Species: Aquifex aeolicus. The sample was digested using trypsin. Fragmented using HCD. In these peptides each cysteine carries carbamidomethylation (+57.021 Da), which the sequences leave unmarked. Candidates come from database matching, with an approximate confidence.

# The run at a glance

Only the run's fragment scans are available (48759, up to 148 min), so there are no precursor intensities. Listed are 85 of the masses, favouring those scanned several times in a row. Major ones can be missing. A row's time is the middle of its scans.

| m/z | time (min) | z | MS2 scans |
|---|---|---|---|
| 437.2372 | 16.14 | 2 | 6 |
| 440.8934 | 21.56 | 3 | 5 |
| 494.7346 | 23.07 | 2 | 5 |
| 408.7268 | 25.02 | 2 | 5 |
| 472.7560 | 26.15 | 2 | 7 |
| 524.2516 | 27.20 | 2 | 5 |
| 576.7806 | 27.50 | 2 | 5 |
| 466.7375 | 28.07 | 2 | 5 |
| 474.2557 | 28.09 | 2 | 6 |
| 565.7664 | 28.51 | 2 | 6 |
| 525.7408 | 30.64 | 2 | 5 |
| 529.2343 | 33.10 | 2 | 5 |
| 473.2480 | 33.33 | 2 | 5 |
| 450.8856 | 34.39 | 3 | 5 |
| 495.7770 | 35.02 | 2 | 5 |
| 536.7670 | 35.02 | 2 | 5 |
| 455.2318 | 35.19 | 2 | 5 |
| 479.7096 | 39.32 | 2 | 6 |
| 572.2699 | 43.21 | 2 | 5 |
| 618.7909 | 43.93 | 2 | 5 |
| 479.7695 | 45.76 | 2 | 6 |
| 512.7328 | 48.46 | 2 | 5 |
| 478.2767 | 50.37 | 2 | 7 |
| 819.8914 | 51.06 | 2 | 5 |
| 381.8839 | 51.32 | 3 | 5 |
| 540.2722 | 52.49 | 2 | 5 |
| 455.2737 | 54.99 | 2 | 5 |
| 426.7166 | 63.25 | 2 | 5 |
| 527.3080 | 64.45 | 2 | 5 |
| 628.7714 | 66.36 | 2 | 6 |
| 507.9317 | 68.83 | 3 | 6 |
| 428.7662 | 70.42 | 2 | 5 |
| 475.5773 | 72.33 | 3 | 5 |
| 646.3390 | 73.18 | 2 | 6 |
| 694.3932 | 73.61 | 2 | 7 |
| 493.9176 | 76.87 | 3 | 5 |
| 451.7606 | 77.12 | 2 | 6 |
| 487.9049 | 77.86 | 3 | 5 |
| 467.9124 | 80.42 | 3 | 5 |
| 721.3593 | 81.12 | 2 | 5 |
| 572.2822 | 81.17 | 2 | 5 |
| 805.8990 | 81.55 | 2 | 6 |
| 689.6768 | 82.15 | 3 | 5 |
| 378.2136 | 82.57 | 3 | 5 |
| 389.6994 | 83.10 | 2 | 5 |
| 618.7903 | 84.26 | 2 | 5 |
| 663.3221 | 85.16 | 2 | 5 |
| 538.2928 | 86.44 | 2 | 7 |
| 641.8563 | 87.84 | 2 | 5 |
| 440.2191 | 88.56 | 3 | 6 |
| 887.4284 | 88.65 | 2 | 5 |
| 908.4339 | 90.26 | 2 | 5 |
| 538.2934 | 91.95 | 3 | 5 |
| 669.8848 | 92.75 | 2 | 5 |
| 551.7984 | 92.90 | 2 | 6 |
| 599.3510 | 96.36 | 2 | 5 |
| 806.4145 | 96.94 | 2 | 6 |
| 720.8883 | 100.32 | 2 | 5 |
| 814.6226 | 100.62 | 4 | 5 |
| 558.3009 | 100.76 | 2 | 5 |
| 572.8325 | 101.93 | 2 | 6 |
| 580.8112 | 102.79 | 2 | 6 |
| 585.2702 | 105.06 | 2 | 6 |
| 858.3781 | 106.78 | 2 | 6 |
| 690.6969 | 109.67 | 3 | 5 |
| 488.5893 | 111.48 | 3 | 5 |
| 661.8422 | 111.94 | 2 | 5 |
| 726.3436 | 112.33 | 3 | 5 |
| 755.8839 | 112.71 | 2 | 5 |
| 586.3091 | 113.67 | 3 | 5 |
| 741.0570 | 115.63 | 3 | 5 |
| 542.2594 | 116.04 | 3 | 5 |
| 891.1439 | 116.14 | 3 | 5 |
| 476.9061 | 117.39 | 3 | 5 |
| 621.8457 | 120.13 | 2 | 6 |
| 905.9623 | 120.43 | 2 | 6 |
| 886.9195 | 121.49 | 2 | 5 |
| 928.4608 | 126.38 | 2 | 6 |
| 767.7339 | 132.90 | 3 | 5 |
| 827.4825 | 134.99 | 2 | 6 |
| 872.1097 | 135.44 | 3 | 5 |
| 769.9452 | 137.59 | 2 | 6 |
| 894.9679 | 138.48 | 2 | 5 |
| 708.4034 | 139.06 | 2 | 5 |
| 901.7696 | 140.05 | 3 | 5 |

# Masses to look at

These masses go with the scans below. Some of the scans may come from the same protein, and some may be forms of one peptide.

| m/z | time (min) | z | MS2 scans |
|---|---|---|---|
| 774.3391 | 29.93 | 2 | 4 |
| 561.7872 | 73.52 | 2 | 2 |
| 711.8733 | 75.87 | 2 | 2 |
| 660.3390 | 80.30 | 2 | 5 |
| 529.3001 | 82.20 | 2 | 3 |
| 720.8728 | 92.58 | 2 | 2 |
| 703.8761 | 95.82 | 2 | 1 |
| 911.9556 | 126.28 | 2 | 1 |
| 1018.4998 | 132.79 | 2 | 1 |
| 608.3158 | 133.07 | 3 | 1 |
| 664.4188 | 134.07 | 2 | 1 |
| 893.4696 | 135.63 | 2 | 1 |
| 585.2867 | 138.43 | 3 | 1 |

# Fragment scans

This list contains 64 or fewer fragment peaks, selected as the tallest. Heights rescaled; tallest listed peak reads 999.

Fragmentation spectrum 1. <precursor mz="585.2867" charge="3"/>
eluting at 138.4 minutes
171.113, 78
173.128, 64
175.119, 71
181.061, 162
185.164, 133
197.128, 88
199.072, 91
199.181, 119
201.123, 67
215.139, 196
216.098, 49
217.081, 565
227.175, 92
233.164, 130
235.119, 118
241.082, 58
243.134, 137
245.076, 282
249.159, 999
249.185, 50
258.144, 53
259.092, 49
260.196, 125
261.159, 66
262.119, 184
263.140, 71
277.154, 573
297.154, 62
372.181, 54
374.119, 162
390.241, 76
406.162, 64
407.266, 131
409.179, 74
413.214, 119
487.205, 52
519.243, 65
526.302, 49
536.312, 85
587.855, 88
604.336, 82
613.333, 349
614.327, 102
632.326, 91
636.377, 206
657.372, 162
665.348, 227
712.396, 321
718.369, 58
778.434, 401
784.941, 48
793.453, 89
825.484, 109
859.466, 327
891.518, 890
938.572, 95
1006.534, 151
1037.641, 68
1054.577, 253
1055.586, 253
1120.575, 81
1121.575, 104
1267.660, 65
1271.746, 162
Suggested sequence: DEELFNFFVSLHEK
Confidence in the match: 0.99
Runners-up: none in contention
Source protein: DUF501 domain-containing protein (aq_1574, O67516)
Peaks accounted for:
- a(2), 217.081
- b(2), 245.076
- y(2)-H2O, 258.144
- b(3), 374.119
- y(3), 413.214
- b(4), 487.205
- int(EELF), 519.243
- y(4), 526.302
- y(5), 613.333
- y(6), 712.396
- y(7), 859.466
- y(8), 1006.534
- y(9), 1120.575
- y(9) M+1, 1121.575
- y(10), 1267.660
Likely co-fragmented peptide: IYLLEEFLK, 2+, precursor 584.34. Ions: y(2) 260.196, b(2) 277.154, b(3) 390.241, y(3) 407.266, y(5) 665.348, y(6) 778.434, y(7) 891.518, y(8) 1054.577

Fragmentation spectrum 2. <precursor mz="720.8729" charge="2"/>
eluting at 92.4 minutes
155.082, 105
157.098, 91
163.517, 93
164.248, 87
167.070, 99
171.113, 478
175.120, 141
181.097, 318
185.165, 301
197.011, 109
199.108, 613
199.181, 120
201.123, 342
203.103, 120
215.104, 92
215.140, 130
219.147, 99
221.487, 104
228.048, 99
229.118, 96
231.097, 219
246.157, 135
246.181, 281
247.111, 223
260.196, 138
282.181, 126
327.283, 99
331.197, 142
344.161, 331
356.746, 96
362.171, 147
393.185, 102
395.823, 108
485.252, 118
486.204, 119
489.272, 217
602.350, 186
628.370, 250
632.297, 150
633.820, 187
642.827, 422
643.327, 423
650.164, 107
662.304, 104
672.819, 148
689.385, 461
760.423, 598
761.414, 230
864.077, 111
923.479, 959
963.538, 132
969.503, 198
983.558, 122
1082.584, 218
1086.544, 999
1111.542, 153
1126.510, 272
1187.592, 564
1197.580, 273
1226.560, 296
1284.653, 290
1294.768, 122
Suggested sequence: GVPTYYASINEVK
Confidence in the match: 0.99
Runners-up: none in contention
Source protein: DNA polymerase III subunit alpha (dnaE, O67125)
Peaks accounted for:
- b(2), 157.098
- y(2), 246.181
- int(PTY-H2O), 344.161
- int(PTY), 362.171
- y(4), 489.272
- y(5), 602.350
- y(11)-H2O++, 633.820
- y(11)++, 642.827
- y(11)++ M+1, 643.327
- y(6), 689.385
- y(7), 760.423
- y(8), 923.479
- y(9), 1086.544
- y(10), 1187.592
- y(11), 1284.653

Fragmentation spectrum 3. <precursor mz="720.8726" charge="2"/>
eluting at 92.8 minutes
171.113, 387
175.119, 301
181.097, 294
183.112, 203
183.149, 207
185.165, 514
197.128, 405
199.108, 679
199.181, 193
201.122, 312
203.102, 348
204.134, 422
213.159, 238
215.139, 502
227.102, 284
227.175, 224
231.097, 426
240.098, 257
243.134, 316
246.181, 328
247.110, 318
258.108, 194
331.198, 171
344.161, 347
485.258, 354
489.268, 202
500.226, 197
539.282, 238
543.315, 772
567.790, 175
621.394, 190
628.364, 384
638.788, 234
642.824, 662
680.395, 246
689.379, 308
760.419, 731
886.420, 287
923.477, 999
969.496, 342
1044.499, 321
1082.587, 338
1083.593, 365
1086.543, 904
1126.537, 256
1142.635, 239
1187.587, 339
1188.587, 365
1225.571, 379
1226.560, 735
The same precursor as scan 2 and at about the same time. Shared peaks include scan 2's y(2), y(4), y(6), y(7), y(8), y(9), y(10) and y(11)++.
Suggested sequence: GVPTYYASINEVK
Confidence in the match: 0.99
Runners-up: none in contention
Source protein: DNA polymerase III subunit alpha (dnaE, O67125)
Peaks accounted for:
- y(2), 246.181
- y(4), 489.268
- y(11)++, 642.824
- y(6), 689.379
- y(7), 760.419
- y(8), 923.477
- y(9), 1086.543
- y(10), 1187.587
- y(10) M+1, 1188.587

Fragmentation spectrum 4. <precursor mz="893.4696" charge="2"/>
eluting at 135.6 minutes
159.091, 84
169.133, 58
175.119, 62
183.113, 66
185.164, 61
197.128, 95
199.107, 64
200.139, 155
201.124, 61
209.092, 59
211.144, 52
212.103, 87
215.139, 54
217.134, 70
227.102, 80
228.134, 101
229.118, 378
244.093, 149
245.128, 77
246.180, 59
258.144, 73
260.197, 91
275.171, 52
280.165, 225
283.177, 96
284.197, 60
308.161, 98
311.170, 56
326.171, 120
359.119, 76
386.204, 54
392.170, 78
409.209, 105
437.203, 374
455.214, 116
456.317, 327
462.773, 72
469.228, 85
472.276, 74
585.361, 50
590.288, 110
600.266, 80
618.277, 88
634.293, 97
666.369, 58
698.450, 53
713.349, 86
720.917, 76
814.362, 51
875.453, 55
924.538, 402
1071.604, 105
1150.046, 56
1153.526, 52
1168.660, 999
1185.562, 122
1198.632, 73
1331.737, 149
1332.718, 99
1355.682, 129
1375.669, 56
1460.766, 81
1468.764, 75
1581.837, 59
Suggested sequence: EPVEYPFPELEPVLK
Confidence in the match: 0.99
Runners-up: none in contention
Source protein: DNA polymerase III subunit alpha (dnaE, O67125)
Peaks accounted for:
- int(PV-CO), 169.133
- int(PV), 197.128
- a(2), 199.107
- int(VE-CO), 201.124
- b(2)-H2O, 209.092
- int(PF-CO), 217.134
- b(2), 227.102
- int(VE), 229.118
- int(PF), 245.128
- y(2), 260.197
- b(3)-H2O, 308.161
- b(3), 326.171
- b(4)-H2O, 437.203
- b(4), 455.214
- y(4), 456.317
- y(8)++, 462.773
- int(PELE), 469.228
- y(5), 585.361
- b(5)-H2O, 600.266
- b(5), 618.277
- y(11)++, 666.369
- y(6), 698.450
- int(PFPELE), 713.349
- y(8), 924.538
- y(9), 1071.604
- y(10), 1168.660
- y(12), 1460.766

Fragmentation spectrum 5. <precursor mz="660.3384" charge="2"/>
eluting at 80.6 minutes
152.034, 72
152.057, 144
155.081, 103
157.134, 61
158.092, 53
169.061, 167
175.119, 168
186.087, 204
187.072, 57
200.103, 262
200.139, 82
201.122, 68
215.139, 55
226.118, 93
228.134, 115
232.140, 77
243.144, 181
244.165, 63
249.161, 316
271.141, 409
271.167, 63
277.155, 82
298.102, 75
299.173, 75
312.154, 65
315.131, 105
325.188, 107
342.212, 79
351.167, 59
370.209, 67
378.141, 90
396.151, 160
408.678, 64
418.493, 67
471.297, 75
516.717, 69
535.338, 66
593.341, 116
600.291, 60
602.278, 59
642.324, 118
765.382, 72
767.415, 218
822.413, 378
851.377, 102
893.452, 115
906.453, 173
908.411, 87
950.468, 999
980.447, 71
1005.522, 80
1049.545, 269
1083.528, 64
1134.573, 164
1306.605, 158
Suggested sequence: AGAAVGAGGDTIFGR
Confidence in the match: 0.99
Runners-up: none in contention
Source protein: Mechanosensitive ion channel (aq_1013, O67128)
Peaks accounted for:
- y(1)-NH3, 158.092
- y(1), 175.119
- int(GAG), 186.087
- b(3), 200.103
- int(TI), 215.139
- int(AVG), 228.134
- y(2), 232.140
- a(4), 243.144
- b(4), 271.141
- int(GAAV), 299.173
- a(5), 342.212
- b(5), 370.209
- y(5), 593.341
- y(7), 765.382
- y(8), 822.413
- y(9), 893.452
- y(10), 950.468
- y(11), 1049.545

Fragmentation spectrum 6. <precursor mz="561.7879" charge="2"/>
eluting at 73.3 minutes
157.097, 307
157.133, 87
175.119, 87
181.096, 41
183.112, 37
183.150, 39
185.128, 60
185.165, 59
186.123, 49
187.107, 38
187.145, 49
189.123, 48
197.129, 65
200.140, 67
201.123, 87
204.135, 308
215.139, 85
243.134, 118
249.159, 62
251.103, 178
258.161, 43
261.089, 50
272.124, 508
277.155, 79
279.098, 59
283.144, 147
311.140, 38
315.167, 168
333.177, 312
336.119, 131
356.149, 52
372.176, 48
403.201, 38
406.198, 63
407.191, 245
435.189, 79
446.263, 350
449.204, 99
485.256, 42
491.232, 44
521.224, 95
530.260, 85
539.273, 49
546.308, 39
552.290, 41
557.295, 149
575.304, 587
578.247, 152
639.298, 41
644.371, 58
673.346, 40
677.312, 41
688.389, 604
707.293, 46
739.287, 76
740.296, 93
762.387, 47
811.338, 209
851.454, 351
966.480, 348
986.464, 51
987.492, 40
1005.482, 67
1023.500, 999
Suggested sequence: VGDYIEIEGK
Confidence in the match: 0.99
Runners-up: none in contention
Source protein: Mechanosensitive ion channel (aq_1013, O67128)
Peaks accounted for:
- b(2), 157.097
- y(2)-H2O, 186.123
- y(2)-NH3, 187.107
- y(2), 204.135
- int(IE-CO), 215.139
- int(IE), 243.134
- int(YI-CO), 249.159
- int(DY-CO), 251.103
- b(3), 272.124
- int(YI), 277.155
- int(DY), 279.098
- y(3)-H2O, 315.167
- y(3), 333.177
- int(GDY), 336.119
- int(EIE), 372.176
- int(YIE), 406.198
- a(4), 407.191
- b(4), 435.189
- y(4), 446.263
- int(GDYI), 449.204
- int(DYIE), 521.224
- b(5)-H2O, 530.260
- y(5)-H2O, 557.295
- y(5), 575.304
- b(6), 677.312
- y(6), 688.389
- y(7), 851.454
- y(8), 966.480
- y(9)-H2O, 1005.482
- y(9), 1023.500

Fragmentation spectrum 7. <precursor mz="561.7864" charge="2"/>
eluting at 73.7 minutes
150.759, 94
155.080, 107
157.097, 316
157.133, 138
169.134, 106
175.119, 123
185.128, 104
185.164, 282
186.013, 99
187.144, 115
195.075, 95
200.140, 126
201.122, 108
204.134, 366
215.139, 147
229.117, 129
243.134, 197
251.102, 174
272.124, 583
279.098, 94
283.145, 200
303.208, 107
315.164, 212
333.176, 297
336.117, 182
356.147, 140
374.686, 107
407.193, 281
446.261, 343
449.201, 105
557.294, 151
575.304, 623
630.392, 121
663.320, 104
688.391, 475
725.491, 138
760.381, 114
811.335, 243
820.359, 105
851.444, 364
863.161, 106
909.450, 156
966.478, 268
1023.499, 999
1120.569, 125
Same precursor as scan 6 and at about the same time. Recurring here: scan 6's y(2), y(3), y(4), y(5), y(6), y(7), y(8) and y(9).
Suggested sequence: VGDYIEIEGK
Confidence in the match: 0.99
Runners-up: none in contention
Source protein: Mechanosensitive ion channel (aq_1013, O67128)
Peaks accounted for:
- b(2), 157.097
- y(2), 204.134
- int(IE-CO), 215.139
- int(IE), 243.134
- int(DY-CO), 251.102
- b(3), 272.124
- int(DY), 279.098
- y(3)-H2O, 315.164
- y(3), 333.176
- int(GDY), 336.117
- y(4), 446.261
- int(GDYI), 449.201
- y(5)-H2O, 557.294
- y(5), 575.304
- y(6), 688.391
- y(7), 851.444
- y(8), 966.478
- y(9), 1023.499

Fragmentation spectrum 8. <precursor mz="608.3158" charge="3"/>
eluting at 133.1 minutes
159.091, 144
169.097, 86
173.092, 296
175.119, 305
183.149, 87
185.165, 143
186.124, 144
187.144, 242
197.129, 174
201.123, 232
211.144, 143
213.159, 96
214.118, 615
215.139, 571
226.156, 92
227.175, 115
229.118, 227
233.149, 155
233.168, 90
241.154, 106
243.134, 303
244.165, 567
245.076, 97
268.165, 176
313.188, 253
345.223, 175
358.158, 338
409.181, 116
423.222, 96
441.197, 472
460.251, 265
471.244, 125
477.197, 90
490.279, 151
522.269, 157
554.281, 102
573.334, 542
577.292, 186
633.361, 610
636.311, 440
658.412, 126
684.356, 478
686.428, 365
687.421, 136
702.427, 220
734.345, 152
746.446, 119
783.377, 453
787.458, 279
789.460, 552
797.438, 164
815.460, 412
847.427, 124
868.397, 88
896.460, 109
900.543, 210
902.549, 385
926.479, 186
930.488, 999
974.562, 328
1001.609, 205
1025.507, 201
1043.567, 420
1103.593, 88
Suggested sequence: HGVDINFLELPLDDPK with an M+1 precursor
Confidence in the match: 0.99
Runners-up: none in contention
Source protein: DNA polymerase III subunit alpha (dnaE, O67125)
Peaks accounted for:
- y(2)-H2O, 226.156
- y(2), 244.165
- b(4), 409.181
- b(5), 522.269
- b(6), 636.311
- y(6), 684.356
- b(7), 783.377
- y(7), 797.438
- b(8), 896.460
- y(8), 926.479
- b(9), 1025.507

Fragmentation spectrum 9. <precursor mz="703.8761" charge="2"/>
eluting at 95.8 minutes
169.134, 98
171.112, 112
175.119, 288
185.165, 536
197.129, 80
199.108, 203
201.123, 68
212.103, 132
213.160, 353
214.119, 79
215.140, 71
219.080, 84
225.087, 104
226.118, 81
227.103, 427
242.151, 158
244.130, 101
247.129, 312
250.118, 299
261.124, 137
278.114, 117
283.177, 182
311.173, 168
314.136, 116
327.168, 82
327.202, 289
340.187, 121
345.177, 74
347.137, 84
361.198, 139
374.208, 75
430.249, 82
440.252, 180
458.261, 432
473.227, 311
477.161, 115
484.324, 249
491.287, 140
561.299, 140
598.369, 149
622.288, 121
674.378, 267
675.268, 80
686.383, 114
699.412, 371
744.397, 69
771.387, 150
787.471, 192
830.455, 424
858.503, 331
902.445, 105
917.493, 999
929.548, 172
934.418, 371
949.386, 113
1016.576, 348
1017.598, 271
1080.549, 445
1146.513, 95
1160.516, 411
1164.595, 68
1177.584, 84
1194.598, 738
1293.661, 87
Suggested sequence: IVNYSMTNPIVR
Confidence in the match: 0.99
Runners-up: none in contention
Source protein: Mechanosensitive ion channel (aq_1013, O67128)
Peaks accounted for:
- y(1), 175.119
- a(2), 185.165
- b(2), 213.160
- b(3), 327.202
- int(MTN), 347.137
- y(4), 484.324
- y(5), 598.369
- y(6), 699.412
- y(7), 830.455
- y(8), 917.493
- y(9), 1080.549
- y(10), 1194.598
- y(11), 1293.661

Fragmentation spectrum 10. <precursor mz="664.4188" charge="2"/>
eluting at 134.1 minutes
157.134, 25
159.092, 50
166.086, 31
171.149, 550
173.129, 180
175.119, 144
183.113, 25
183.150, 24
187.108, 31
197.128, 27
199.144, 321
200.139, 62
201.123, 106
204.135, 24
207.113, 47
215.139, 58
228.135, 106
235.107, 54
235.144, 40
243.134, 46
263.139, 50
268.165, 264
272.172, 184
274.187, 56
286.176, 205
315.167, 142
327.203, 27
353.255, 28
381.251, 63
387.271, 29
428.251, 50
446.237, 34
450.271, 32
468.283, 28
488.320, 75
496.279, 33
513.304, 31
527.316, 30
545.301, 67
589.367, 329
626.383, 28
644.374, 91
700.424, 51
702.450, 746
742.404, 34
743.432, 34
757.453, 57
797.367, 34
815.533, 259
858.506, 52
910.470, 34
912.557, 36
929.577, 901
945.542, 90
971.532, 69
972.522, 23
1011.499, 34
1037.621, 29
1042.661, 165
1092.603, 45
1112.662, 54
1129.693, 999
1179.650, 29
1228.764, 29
Suggested sequence: VVSINILTTIVR
Confidence in the match: 0.99
Runners-up: none in contention
Source protein: Mechanosensitive ion channel (aq_1013, O67128)
Peaks accounted for:
- a(2), 171.149
- int(SI-CO), 173.129
- y(1), 175.119
- int(SI-H2O), 183.113
- int(VS), 187.108
- int(LT-H2O), 197.128
- b(2), 199.144
- int(IN-CO), 200.139
- int(SI), 201.123
- int(LT), 215.139
- int(IN), 228.135
- b(3)-H2O, 268.165
- y(2), 274.187
- b(3), 286.176
- int(SIN), 315.167
- b(4)-H2O, 381.251
- y(3), 387.271
- int(SINI), 428.251
- y(4), 488.320
- b(5)-NH3, 496.279
- b(5), 513.304
- y(5), 589.367
- b(6), 626.383
- y(6), 702.450
- y(7), 815.533
- y(8)-NH3, 912.557
- y(8), 929.577
- b(10)-NH3, 1037.621
- y(9), 1042.661
- y(10)-NH3, 1112.662
- y(10), 1129.693
- y(11), 1228.764

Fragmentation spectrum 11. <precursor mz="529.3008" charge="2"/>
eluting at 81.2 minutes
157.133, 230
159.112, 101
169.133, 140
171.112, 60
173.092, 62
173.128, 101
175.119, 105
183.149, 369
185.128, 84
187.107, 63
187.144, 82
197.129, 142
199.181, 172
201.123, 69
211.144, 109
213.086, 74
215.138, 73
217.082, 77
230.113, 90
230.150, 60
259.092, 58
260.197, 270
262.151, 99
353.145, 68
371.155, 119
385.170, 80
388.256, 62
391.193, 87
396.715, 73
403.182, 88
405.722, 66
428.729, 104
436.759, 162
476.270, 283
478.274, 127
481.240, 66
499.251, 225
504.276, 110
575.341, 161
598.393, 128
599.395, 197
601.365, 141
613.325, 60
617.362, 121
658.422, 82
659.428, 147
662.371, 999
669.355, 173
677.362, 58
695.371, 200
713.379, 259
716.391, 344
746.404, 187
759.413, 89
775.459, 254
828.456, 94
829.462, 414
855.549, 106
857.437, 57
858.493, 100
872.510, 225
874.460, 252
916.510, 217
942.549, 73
Suggested sequence: TPVEELLQK with an M+1 precursor
Confidence in the match: 0.50
Runners-up: none in contention
Source protein: DNA polymerase III subunit alpha (dnaE, O67125), if the peptide is right
Peaks accounted for:
- a(2), 171.112
- y(3), 388.256
- y(8)++, 478.274
- b(6), 669.355
- y(6), 759.413
- y(7), 858.493

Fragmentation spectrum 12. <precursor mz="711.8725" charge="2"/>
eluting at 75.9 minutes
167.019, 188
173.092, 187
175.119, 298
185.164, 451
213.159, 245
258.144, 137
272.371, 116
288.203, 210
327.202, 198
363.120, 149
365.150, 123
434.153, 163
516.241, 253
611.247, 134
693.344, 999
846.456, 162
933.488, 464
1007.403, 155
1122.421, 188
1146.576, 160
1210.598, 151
Relative to scan 9, this peptide measures about 15.99 Da heavier. Shared peaks include scan 9's b(2), b(3) and y(1). Shifted by that mass: scan 9's y(7) to 846.456, y(8) to 933.488, y(10) to 1210.598.
Suggested sequence: IVNYSM[+15.9949]TNPIVR
Confidence in the match: 0.90
Runners-up: none in contention
Source protein: Mechanosensitive ion channel (aq_1013, O67128)
Peaks accounted for:
- y(1), 175.119
- a(2), 185.164
- b(2), 213.159
- b(3), 327.202
- int(NYS), 365.150
- y(7), 846.456
- y(8), 933.488
- y(10), 1210.598

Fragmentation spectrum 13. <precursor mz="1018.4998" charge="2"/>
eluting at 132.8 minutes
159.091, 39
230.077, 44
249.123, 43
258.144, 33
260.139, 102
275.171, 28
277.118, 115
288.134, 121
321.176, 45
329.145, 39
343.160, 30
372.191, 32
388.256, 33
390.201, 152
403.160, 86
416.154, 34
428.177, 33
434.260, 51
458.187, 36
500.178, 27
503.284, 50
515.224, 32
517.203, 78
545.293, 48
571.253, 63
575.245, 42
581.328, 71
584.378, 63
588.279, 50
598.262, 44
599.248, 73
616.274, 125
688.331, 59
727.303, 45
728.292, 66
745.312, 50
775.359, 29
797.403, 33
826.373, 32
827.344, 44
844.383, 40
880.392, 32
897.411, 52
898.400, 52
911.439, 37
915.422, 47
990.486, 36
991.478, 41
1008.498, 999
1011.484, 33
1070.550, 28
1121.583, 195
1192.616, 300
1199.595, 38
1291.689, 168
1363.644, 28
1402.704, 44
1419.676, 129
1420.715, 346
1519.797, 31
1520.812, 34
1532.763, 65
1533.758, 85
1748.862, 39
Suggested sequence: TWDNVEVAIPNSEFLSSK
Confidence in the match: 0.99
Runners-up: none in contention
Source protein: Mechanosensitive ion channel (aq_1013, O67128)
Peaks accounted for:
- Imm-W, 159.091
- int(DN), 230.077
- int(EF-CO), 249.123
- a(2), 260.139
- int(EF), 277.118
- b(2), 288.134
- y(3), 321.176
- int(DNV), 329.145
- int(NVE), 343.160
- int(EFL-H2O), 372.191
- int(EFL), 390.201
- b(3), 403.160
- int(WDN), 416.154
- int(PNSE), 428.177
- y(4), 434.260
- int(DNVE), 458.187
- b(4)-NH3, 500.178
- int(WDNV), 515.224
- b(4), 517.203
- int(PNSEF), 575.245
- y(5), 581.328
- a(5), 588.279
- b(5)-H2O, 598.262
- b(5)-NH3, 599.248
- b(5), 616.274
- int(PNSEFL), 688.331
- b(6)-H2O, 727.303
- b(6)-NH3, 728.292
- b(6), 745.312
- y(7), 797.403
- b(7)-H2O, 826.373
- b(7), 844.383
- b(8)-H2O, 897.411
- b(8)-NH3, 898.400
- y(8), 911.439
- b(8), 915.422
- y(9)-H2O, 990.486
- y(9)-NH3, 991.478
- y(9), 1008.498
- b(9)-NH3, 1011.484
- y(10), 1121.583
- y(11), 1192.616
- y(12), 1291.689
- y(14), 1519.797
- y(14) M+1, 1520.812
- y(16), 1748.862

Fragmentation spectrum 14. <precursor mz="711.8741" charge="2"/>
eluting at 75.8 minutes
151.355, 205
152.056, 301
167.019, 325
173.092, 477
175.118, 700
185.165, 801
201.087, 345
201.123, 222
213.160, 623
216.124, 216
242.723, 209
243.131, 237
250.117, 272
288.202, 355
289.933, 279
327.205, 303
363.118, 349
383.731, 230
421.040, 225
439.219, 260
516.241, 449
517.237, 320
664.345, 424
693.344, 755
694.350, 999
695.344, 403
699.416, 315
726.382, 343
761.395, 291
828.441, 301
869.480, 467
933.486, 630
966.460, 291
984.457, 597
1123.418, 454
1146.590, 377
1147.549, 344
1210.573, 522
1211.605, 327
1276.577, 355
Same precursor as scan 12 and at about the same time. Shared peaks include that scan's b(2), b(3), y(1), y(8) and y(10).
Suggested sequence: IVNYSM[+15.9949]TNPIVR
Confidence in the match: 0.90
Runners-up: none in contention
Source protein: Mechanosensitive ion channel (aq_1013, O67128)
Peaks accounted for:
- y(1), 175.118
- a(2), 185.165
- b(2), 213.160
- b(3), 327.205
- y(6), 699.416
- y(7)-H2O, 828.441
- y(8)-CH4SO, 869.480
- y(8), 933.486
- y(10)-CH4SO, 1146.590
- y(10), 1210.573

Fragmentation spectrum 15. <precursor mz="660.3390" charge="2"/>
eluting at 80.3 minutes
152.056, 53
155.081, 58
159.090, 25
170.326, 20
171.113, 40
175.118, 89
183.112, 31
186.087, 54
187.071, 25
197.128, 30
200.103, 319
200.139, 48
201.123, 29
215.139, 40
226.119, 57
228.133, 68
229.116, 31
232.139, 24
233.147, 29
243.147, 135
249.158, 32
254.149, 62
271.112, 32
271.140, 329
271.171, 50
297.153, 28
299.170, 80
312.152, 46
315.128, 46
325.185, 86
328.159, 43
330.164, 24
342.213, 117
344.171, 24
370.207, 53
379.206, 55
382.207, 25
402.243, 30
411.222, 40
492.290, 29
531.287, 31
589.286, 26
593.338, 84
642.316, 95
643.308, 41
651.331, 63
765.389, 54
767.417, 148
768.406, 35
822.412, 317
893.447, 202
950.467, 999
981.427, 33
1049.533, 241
Same precursor as scan 5 and at about the same time. Shared peaks include that scan's y(1), y(2), y(5), y(7), y(8), y(9), y(10) and y(11).
Suggested sequence: AGAAVGAGGDTIFGR
Confidence in the match: 0.99
Runners-up: none in contention
Source protein: Mechanosensitive ion channel (aq_1013, O67128)
Peaks accounted for:
- int(AV), 171.113
- y(1), 175.118
- int(GAG), 186.087
- int(TI-H2O), 197.128
- b(3), 200.103
- int(TI), 215.139
- int(AVG), 228.133
- y(2), 232.139
- b(4), 271.140
- int(GAAV), 299.170
- int(DTI-H2O), 312.152
- int(DTI), 330.164
- a(5), 342.213
- b(5), 370.207
- y(3), 379.206
- y(4), 492.290
- y(5), 593.338
- precursor-H2O++, 651.331
- y(7), 765.389
- y(8), 822.412
- y(9), 893.447
- y(10), 950.467
- y(11), 1049.533

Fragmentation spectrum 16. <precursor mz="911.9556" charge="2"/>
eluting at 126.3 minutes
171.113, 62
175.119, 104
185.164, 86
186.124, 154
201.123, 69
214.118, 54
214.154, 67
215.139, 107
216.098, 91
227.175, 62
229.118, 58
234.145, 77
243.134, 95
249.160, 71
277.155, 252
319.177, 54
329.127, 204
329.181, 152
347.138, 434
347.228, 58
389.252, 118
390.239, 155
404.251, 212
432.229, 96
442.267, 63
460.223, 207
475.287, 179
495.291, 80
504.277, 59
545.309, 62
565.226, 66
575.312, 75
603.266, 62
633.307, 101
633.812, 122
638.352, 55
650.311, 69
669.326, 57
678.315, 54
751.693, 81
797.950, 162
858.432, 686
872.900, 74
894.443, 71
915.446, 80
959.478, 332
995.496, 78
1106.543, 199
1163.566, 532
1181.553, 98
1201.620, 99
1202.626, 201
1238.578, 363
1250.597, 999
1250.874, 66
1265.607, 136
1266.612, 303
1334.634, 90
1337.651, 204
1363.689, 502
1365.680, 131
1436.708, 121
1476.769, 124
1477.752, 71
Suggested sequence: MSQILSGFTPGEADTLR
Confidence in the match: 0.99
Runners-up: none in contention
Source protein: DNA polymerase III subunit alpha (dnaE, O67125)
Peaks accounted for:
- y(1), 175.119
- int(LS), 201.123
- int(TL), 215.139
- int(SQ), 216.098
- int(IL), 227.175
- b(3)-H2O, 329.127
- int(SQI), 329.181
- b(3), 347.138
- y(3), 389.252
- a(4), 432.229
- int(SQIL), 442.267
- b(4), 460.223
- y(4), 504.277
- y(5), 575.312
- y(8), 858.432
- y(9), 959.478
- y(10), 1106.543
- y(11), 1163.566
- y(12), 1250.597
- y(13), 1363.689
- y(14), 1476.769

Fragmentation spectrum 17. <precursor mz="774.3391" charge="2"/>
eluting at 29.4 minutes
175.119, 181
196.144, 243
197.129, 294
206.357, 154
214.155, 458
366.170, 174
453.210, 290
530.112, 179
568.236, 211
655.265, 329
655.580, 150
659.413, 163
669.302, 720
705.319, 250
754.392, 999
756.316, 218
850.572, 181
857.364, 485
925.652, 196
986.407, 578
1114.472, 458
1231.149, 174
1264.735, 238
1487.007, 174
Suggested sequence: no peptide assigned

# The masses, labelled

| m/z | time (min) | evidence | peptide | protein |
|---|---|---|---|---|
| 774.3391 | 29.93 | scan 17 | unlabelled | - |
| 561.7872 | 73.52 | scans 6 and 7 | VGDYIEIEGK | Mechanosensitive ion channel (O67128) |
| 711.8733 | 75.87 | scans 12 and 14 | IVNYSM[+15.9949]TNPIVR | Mechanosensitive ion channel (O67128) |
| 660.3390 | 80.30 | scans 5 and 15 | AGAAVGAGGDTIFGR | Mechanosensitive ion channel (O67128) |
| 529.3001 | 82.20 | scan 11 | TPVEELLQK with an M+1 precursor (uncertain) | dnaE, if the peptide is right |
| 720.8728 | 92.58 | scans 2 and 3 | GVPTYYASINEVK | dnaE |
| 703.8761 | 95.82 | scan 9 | IVNYSMTNPIVR | Mechanosensitive ion channel (O67128) |
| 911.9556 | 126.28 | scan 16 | MSQILSGFTPGEADTLR | dnaE |
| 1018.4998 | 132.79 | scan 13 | TWDNVEVAIPNSEFLSSK | Mechanosensitive ion channel (O67128) |
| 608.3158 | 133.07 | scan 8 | HGVDINFLELPLDDPK with an M+1 precursor | dnaE |
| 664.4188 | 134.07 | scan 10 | VVSINILTTIVR | Mechanosensitive ion channel (O67128) |
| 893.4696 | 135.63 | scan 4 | EPVEYPFPELEPVLK | dnaE |
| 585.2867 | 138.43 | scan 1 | DEELFNFFVSLHEK | DUF501 domain-containing protein (O67516) |

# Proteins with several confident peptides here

- Scans 2, 3, 4, 8 and 16: 4 peptides of DNA polymerase III subunit alpha (dnaE, O67125). These scans cover residues 148-160, 613-628, 692-706 and 721-737 of its 1161 residues. Scan 11 may belong here too.
- Scans 5, 6, 7, 9, 10, 12, 13, 14 and 15: 5 peptides of Mechanosensitive ion channel (aq_1013, O67128). These scans cover residues 259-325 of its 436 residues.